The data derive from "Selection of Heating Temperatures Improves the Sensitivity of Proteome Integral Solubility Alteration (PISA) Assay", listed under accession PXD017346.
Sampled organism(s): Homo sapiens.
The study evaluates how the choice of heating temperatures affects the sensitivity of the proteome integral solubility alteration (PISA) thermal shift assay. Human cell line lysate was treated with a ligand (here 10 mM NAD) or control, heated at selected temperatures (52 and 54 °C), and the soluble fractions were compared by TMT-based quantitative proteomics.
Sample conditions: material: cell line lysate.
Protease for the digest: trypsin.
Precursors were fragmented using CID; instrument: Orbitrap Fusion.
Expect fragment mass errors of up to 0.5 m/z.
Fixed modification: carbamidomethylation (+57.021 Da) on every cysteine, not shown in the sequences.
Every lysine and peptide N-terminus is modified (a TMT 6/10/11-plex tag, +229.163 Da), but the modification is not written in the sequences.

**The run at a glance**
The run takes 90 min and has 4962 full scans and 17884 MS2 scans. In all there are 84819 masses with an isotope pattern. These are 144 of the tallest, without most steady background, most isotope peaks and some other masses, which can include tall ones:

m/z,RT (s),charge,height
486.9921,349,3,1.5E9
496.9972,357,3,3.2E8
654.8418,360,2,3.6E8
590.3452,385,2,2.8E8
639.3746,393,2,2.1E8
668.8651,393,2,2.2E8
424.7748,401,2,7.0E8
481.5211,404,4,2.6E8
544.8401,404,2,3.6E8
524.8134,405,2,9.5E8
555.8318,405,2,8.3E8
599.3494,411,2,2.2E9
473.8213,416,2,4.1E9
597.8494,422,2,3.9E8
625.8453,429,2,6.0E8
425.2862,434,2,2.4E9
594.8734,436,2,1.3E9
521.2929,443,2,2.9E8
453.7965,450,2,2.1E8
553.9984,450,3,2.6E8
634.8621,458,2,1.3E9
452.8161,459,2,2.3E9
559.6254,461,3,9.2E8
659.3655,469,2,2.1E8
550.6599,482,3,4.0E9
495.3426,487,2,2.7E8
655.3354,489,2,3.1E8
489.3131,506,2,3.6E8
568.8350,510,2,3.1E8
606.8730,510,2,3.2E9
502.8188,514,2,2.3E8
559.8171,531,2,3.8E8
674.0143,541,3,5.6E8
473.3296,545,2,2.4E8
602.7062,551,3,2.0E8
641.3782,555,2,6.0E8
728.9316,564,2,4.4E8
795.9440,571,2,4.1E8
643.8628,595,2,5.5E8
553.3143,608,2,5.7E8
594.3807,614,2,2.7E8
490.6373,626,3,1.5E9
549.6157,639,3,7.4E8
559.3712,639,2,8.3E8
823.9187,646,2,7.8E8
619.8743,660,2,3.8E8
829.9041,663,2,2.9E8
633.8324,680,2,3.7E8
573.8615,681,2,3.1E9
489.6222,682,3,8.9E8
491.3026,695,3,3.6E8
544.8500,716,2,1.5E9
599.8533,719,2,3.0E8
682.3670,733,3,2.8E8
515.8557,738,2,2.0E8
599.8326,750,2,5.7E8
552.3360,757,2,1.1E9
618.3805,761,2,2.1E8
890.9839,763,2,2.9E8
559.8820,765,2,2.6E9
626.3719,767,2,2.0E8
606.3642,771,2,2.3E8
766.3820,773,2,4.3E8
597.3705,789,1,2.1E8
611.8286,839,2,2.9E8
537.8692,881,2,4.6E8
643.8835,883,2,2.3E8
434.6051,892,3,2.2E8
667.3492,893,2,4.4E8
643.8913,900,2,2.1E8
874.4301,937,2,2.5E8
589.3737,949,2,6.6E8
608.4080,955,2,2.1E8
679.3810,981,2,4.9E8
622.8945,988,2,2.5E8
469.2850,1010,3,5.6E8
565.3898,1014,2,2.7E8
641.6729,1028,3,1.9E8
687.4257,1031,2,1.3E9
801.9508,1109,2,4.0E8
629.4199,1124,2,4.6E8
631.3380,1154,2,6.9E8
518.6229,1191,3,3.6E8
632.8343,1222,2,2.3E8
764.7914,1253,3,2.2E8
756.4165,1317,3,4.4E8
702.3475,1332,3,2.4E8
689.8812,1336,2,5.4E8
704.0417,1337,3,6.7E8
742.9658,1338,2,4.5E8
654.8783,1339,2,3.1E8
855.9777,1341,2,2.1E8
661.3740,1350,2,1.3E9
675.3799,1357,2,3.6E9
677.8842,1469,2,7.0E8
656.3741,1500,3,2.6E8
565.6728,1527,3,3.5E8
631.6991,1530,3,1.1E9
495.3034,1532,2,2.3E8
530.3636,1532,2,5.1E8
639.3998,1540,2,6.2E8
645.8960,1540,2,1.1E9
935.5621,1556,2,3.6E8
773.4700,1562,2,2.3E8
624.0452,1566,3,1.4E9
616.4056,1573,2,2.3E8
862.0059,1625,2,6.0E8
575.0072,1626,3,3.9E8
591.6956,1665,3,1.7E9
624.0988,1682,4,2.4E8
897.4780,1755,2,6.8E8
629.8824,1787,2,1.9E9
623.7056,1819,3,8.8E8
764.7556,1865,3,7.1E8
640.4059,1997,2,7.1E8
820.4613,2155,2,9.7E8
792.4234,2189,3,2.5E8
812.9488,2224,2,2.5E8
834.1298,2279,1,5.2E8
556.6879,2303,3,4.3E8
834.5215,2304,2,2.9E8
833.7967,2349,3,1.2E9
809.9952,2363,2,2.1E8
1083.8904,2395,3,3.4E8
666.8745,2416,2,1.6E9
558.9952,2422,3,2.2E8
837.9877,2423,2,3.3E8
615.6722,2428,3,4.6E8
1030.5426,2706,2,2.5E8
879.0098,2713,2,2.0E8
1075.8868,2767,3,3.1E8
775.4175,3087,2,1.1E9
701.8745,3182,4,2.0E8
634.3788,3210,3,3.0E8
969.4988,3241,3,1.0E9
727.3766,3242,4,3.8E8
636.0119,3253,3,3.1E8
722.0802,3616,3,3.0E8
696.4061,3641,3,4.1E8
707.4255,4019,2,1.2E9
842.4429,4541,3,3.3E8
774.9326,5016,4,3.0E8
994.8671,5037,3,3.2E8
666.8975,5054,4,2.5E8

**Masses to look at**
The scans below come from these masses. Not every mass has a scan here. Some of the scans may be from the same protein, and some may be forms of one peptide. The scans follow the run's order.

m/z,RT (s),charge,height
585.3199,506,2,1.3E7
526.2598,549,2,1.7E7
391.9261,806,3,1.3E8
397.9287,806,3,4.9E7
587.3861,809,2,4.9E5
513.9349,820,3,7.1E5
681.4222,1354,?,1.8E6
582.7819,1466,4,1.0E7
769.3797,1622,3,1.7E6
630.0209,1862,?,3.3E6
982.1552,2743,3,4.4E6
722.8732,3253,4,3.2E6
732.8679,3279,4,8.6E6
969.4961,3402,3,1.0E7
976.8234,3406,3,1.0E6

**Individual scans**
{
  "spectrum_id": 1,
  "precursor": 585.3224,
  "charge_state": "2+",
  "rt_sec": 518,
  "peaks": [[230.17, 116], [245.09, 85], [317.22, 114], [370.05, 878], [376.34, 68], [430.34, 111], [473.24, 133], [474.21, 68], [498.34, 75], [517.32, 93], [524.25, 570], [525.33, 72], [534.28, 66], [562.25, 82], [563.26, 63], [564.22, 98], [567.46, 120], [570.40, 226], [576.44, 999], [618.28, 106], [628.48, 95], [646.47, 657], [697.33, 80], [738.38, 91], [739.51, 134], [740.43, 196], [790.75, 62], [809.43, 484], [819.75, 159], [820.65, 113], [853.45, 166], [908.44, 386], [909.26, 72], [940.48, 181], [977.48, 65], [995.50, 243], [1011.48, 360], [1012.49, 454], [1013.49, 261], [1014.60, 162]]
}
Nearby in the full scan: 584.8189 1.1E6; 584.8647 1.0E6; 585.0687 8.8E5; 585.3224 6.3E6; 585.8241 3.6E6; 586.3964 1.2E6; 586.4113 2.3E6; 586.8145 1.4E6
Peptide call: SLSEYVSR [99%]
Source protein: Heat shock protein HSP 90-beta (HSP90AB1, P08238)
Fragment ions: 245.09 y2-17; 317.22 b1; 430.34 b2; 517.32 b3; 524.25 y4; 525.33 y4 isotope; 576.44 precursor-18^2+; 646.47 b4; 740.43 y6; 809.43 b5; 853.45 y7; 908.44 b6; 909.26 b6 isotope; 977.48 b7-18; 995.50 b7

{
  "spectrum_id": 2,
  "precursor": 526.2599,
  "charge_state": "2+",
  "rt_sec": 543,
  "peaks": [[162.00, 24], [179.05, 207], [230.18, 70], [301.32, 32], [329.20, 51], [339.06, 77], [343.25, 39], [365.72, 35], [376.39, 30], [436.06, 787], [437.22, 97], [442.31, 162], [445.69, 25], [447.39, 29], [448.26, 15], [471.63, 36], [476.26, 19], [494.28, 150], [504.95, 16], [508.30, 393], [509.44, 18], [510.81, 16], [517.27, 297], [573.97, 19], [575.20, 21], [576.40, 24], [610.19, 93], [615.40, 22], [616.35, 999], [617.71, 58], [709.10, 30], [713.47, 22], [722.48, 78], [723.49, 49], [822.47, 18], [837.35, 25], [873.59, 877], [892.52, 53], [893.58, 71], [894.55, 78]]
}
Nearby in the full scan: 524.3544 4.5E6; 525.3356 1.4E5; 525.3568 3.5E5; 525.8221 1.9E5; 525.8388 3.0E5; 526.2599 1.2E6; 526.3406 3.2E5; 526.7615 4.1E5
Peptide call: LVSSPCC [98%]
Source protein: Heat shock protein HSP 90-beta (HSP90AB1, P08238) (or a close relative)
Fragment ions: 162.00 y1-17; 179.05 y1; 339.06 y2; 343.25 b1; 436.06 y3; 437.22 y3 isotope; 442.31 b2; 517.27 precursor-18^2+; 610.19 y5; 616.35 b4; 709.10 y6; 713.47 b5; 873.59 b6

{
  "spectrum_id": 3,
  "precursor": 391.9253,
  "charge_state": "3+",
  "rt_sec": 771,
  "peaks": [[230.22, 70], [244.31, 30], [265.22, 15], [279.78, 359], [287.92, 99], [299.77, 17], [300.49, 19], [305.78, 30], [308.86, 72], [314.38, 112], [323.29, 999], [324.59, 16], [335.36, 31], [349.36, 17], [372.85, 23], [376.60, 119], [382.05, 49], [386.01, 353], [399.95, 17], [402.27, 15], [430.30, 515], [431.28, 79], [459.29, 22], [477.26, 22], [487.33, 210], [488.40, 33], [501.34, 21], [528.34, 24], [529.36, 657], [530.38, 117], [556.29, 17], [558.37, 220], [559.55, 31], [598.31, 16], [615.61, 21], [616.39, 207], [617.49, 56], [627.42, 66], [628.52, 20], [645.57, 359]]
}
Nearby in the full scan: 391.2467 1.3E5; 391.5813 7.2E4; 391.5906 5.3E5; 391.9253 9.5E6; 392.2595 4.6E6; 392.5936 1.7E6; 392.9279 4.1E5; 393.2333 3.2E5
Peptide call: SLVSVT(-18.01)K [85%] / another sequence or form [15%]
Source protein: Heat shock protein HSP 90-beta (HSP90AB1, P08238) (or a close relative)
Fragment ions: 230.22 y2^2+; 279.78 y3^2+; 308.86 b4^2+; 314.38 y4-18^2+; 323.29 y4^2+; 372.85 y5^2+; 386.01 precursor-18^3+; 430.30 b2; 431.28 b2 isotope; 459.29 y2; 501.34 a3; 529.36 b3; 530.38 b3 isotope; 558.37 y3; 559.55 y3 isotope; 616.39 b4; 617.49 b4 isotope; 627.42 y4-18; 628.52 y4-18 isotope; 645.57 y4

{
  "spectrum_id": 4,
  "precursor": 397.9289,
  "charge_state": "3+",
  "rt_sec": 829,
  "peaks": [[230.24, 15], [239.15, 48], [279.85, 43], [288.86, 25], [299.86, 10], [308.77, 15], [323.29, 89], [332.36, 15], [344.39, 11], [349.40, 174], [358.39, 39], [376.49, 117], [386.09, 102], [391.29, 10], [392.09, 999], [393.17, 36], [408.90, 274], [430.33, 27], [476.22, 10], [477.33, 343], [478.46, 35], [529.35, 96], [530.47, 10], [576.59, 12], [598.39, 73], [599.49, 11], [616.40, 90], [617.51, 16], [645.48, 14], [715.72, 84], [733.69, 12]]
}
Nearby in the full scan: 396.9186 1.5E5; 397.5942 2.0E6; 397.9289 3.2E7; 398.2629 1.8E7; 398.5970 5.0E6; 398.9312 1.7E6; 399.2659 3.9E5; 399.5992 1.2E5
Relative to scan 3, this peptide measures about 18.01 Da heavier. The peaks in common include scan 3's b2, b3 and b4. Moved by the same mass, divided by the ion's charge: that scan's y2 to 477.33, y2^2+ to 239.15, y3^2+ to 288.86.
Peptide call: SLVSVTK [99%]
Source protein: Heat shock protein HSP 90-beta (HSP90AB1, P08238) (or a close relative)
Fragment ions: 239.15 y2^2+; 288.86 y3^2+; 323.29 y4-18^2+; 349.40 b5-18^2+; 376.49 y1; 392.09 precursor-18^3+; 408.90 b6^2+; 430.33 b2; 477.33 y2; 478.46 y2 isotope; 529.35 b3; 530.47 b3 isotope; 598.39 b4-18; 599.49 b4-18 isotope; 616.40 b4; 617.51 b4 isotope

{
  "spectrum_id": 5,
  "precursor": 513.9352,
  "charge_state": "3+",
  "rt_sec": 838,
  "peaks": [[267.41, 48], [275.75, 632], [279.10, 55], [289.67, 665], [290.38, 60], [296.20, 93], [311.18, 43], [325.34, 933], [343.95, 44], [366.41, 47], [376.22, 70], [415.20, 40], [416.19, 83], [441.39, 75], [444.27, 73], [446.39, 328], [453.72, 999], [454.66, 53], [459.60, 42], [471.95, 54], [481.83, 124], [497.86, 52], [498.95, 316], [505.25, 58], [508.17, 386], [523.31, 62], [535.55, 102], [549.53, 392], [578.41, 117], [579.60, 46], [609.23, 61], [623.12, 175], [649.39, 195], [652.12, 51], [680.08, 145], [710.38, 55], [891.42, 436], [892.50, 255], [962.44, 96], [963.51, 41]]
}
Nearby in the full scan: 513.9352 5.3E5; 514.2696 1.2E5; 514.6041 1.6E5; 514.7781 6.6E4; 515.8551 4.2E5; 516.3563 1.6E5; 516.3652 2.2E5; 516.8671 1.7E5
Peptide call: NPHAPTIHFNY [99%]
Source protein: Oxygen-dependent coproporphyrinogen-III oxidase, mitochondrial (CPOX, P36551)
Fragment ions: 279.10 y2-17; 289.67 b3^2+; 296.20 y2; 325.34 b4^2+; 441.39 b2; 446.39 y7^2+; 453.72 b10^3+; 471.95 b7-18^2+; 481.83 y8^2+; 508.17 precursor-18^3+; 549.53 b8^2+; 578.41 b3; 579.60 b3 isotope; 623.12 b9^2+; 649.39 b4; 680.08 b10^2+; 891.42 y7; 892.50 y7 isotope; 962.44 y8; 963.51 y8 isotope

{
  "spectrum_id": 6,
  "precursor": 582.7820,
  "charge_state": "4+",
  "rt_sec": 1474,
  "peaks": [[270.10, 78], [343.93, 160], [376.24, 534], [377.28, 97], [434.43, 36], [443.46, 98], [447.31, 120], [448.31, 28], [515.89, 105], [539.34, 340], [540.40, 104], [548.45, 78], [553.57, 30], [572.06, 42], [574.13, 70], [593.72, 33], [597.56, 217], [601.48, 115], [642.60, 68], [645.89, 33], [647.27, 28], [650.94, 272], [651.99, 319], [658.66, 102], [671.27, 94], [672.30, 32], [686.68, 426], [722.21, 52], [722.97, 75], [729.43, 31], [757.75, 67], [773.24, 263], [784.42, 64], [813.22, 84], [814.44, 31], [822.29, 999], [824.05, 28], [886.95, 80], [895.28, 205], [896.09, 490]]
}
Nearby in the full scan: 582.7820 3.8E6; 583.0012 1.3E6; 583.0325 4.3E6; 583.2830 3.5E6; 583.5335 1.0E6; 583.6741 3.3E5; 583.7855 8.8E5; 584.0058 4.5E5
Peptide call: NPDDITQEEYGEFYK and a sodium ion in place of a proton (+21.982 Da), position not fixed by the fragments [90%]
Source protein: Heat shock protein HSP 90-beta (HSP90AB1, P08238)
Fragment ions: 343.93 y3^2+; 376.24 y1; 377.28 y1 isotope; 539.34 y2; 540.40 y2 isotope; 593.72 y7^2+; 647.27 b9^2+; 658.66 y8^2+; 671.27 b4; 672.30 b4 isotope; 722.21 y9^2+; 773.24 y10^2+; 784.42 b5; 822.29 b12^2+; 895.28 b13^2+

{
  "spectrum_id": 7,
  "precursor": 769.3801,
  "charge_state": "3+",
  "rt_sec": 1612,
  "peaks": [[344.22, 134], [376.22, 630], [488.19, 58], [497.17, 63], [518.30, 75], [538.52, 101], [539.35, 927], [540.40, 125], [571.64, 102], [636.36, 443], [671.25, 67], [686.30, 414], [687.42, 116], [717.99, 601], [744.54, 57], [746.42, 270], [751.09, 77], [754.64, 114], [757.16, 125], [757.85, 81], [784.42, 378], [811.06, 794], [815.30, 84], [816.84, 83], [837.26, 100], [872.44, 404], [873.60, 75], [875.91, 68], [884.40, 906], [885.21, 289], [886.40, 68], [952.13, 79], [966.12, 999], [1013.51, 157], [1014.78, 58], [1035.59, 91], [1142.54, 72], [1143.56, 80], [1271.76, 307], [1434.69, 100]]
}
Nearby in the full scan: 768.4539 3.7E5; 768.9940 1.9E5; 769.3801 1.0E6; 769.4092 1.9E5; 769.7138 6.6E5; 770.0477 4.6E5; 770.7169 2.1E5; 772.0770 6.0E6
Compared with scan 6, this peptide measures about 21.98 Da lighter. Shared peaks include scan 6's b4, b5, y1 and y2. Shifted by that mass, divided by the ion's charge: scan 6's b9^2+ to 636.36, b12^2+ to 811.06, b13^2+ to 884.40.
Peptide call: NPDDITQEEYGEFYK [99%]
Source protein: Heat shock protein HSP 90-beta (HSP90AB1, P08238)
Fragment ions: 344.22 b1; 376.22 y1; 518.30 y6^2+; 539.35 y2; 540.40 y2 isotope; 571.64 b8^2+; 636.36 b9^2+; 671.25 b4; 686.30 y3; 687.42 y3 isotope; 717.99 b10^2+; 746.42 b11^2+; 784.42 b5; 811.06 b12^2+; 815.30 y4; 872.44 y5; 873.60 y5 isotope; 884.40 b13^2+; 966.12 b14^2+; 1013.51 b7; 1035.59 y6; 1142.54 b8; 1271.76 b9; 1434.69 b10

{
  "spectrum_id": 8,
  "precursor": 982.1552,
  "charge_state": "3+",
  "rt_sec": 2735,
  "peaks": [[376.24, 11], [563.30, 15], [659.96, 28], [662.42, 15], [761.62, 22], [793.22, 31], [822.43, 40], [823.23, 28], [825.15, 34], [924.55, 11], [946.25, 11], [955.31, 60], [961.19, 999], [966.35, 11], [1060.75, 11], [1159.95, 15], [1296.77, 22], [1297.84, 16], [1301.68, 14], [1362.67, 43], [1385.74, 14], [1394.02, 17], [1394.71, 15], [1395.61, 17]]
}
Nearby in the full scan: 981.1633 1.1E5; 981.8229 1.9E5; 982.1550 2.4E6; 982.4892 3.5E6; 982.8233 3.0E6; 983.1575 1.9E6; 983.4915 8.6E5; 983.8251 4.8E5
Peptide call: GFEVVYM(+15.99)TEPIDEYCVQQLK with a sodium ion in place of a proton (+21.982 Da) (unlocalised) [40%] / another sequence or form [60%]
Source protein: Heat shock protein HSP 90-beta (HSP90AB1, P08238) (or a close relative), if the peptide is right
Fragment ions: 563.30 b3; 662.42 b4; 761.62 b5; 822.43 y11^2+; 825.15 b12^2+; 924.55 b6; 1296.77 y8; 1297.84 y8 isotope; 1301.68 b9

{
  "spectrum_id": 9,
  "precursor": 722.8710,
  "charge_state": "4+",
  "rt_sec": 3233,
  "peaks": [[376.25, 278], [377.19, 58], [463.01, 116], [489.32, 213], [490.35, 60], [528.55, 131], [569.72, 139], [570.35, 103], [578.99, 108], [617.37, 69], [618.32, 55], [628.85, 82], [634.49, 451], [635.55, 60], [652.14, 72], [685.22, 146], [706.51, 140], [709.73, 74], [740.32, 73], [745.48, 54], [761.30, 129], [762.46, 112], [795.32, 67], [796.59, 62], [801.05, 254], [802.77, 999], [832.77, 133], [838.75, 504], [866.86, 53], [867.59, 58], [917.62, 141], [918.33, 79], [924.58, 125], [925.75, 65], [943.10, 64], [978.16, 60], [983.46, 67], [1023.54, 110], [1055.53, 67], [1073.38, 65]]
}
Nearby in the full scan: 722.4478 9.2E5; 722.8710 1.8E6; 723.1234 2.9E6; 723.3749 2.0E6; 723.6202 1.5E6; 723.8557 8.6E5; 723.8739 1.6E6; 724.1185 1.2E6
Peptide call: unassigned

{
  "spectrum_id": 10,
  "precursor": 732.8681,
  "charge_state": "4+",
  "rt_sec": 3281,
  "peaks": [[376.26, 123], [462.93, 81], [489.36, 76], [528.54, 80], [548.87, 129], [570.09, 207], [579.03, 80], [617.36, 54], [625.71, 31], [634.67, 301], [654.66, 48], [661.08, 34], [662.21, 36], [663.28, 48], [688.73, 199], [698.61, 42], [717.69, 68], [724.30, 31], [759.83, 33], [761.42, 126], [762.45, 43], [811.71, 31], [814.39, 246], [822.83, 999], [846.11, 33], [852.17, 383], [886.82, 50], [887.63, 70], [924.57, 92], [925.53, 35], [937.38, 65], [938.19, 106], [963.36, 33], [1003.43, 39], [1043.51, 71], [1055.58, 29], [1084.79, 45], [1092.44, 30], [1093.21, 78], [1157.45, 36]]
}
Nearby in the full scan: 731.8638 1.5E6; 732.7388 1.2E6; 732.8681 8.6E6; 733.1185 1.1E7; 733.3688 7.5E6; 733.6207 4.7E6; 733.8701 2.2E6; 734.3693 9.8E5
Peptide call: GFEVVYMTEPIDEYCVQQLK, carrying a sodium ion in place of a proton (+21.982 Da) at an undetermined site [40%] / another sequence or form [60%]
Source protein: Heat shock protein HSP 90-beta (HSP90AB1, P08238) (or a close relative), if the peptide is right
Fragment ions: 376.26 y1; 462.93 b6^2+; 489.36 y2; 579.03 b8^2+; 617.36 y3; 761.42 b5; 762.45 b5 isotope; 924.57 b6; 925.53 b6 isotope; 937.38 y13^2+; 1055.58 b7; 1092.44 b16^2+

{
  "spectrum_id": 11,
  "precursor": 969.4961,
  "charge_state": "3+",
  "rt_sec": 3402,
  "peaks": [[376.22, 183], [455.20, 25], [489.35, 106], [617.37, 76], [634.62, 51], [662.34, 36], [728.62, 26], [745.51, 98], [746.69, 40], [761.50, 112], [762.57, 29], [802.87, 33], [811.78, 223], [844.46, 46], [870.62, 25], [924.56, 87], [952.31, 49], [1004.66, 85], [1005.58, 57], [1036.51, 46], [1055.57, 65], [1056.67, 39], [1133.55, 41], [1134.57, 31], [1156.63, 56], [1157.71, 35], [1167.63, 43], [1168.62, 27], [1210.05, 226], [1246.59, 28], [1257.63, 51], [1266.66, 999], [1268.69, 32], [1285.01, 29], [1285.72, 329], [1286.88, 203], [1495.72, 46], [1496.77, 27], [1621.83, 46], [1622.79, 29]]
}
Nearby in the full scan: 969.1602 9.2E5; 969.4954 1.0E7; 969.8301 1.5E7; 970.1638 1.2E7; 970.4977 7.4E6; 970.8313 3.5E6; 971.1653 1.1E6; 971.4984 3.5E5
Peptide call: GFEVVYMTEPIDEYCVQQLK [99%]
Source protein: Heat shock protein HSP 90-beta (HSP90AB1, P08238) (or a close relative)
Fragment ions: 376.22 y1; 489.35 y2; 617.37 y3; 662.34 b4; 745.51 y4; 746.69 y4 isotope; 761.50 b5; 762.57 b5 isotope; 811.78 y11^2+; 844.46 y5; 870.62 b13^2+; 924.56 b6; 952.31 b14^2+; 1004.66 y6; 1005.58 y6 isotope; 1055.57 b7; 1056.67 b7 isotope; 1156.63 b8; 1157.71 b8 isotope; 1167.63 y7; 1168.62 y7 isotope; 1210.05 b18^2+; 1285.72 b9; 1286.88 b9 isotope; 1495.72 b11; 1496.77 b11 isotope; 1621.83 y11; 1622.79 y11 isotope

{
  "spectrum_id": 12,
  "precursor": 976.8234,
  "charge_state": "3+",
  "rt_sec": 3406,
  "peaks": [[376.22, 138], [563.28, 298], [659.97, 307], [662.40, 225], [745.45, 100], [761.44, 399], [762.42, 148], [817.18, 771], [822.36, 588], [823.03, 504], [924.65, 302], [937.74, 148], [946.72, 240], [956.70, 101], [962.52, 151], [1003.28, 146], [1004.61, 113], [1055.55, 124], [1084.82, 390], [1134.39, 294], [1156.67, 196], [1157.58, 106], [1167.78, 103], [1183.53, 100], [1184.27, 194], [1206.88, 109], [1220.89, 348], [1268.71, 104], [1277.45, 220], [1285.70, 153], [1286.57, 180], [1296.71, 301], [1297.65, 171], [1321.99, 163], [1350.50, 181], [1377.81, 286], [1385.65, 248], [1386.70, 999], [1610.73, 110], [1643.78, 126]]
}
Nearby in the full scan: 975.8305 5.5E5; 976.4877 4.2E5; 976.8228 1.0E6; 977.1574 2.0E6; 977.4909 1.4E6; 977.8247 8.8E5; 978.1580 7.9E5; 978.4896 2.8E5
Compared with scan 11, the neutral mass is about 21.98 Da heavier. Recurring here: scan 11's b5, b6, b7, b9, y1, y4, y6 and y7. Shifted by that mass, divided by the ion's charge: that scan's b18^2+ to 1220.89, y11 to 1643.78, y11^2+ to 822.36.
Peptide call: GFEVVYMTEPIDEYCVQQLK, carrying a sodium ion in place of a proton (+21.982 Da) at an undetermined site [90%]
Source protein: Heat shock protein HSP 90-beta (HSP90AB1, P08238) (or a close relative)
Fragment ions: 376.22 y1; 563.28 b3; 662.40 b4; 745.45 y4; 761.44 b5; 762.42 b5 isotope; 817.18 b12^2+; 822.36 y11^2+; 924.65 b6; 937.74 y13^2+; 1003.28 y14^2+; 1004.61 y6; 1055.55 b7; 1084.82 y15^2+; 1134.39 y16^2+; 1156.67 b8 or b17^2+; 1167.78 y7; 1183.53 y17^2+; 1220.89 b18^2+; 1277.45 b19^2+; 1285.70 b9; 1296.71 y8; 1297.65 y8 isotope; 1321.99 y19^2+; 1643.78 y11

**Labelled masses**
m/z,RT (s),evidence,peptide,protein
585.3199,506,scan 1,SLSEYVSR,HSP90AB1
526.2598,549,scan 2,LVSSPCC,HSP90AB1 (or a close relative)
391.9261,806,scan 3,SLVSVT(-18.01)K,HSP90AB1 (or a close relative)
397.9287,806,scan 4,SLVSVTK,HSP90AB1 (or a close relative)
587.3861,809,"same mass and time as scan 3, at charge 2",SLVSVT(-18.01)K,HSP90AB1 (or a close relative)
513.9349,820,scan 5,NPHAPTIHFNY,CPOX
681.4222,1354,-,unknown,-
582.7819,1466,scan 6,NPDDITQEEYGEFYK + a sodium ion in place of a proton (+21.982 Da) (site open),HSP90AB1
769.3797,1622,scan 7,NPDDITQEEYGEFYK,HSP90AB1
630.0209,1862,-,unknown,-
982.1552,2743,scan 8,GFEVVYM(+15.99)TEPIDEYCVQQLK with a sodium ion in place of a proton (+21.982 Da); the site is not settled (only a guess),"HSP90AB1 (or a close relative), if the peptide is right"
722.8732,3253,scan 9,unknown,-
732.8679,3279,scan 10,"GFEVVYMTEPIDEYCVQQLK, carrying a sodium ion in place of a proton (+21.982 Da) at an undetermined site (only a guess)","HSP90AB1 (or a close relative), if the peptide is right"
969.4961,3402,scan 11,GFEVVYMTEPIDEYCVQQLK,HSP90AB1 (or a close relative)
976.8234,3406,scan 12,GFEVVYMTEPIDEYCVQQLK with a sodium ion in place of a proton (+21.982 Da); the site is not settled,HSP90AB1 (or a close relative)

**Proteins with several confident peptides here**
- Scans 1, 2, 3, 4, 6, 7, 11 and 12: 5 peptides of Heat shock protein HSP 90-beta (HSP90AB1, P08238). These scans cover residues 292-306, 468-475, 507-526, 532-538 and 584-590 of its 724 residues. 3 of the peptides could also come from a close relative. Scans 8 and 10 may belong here too.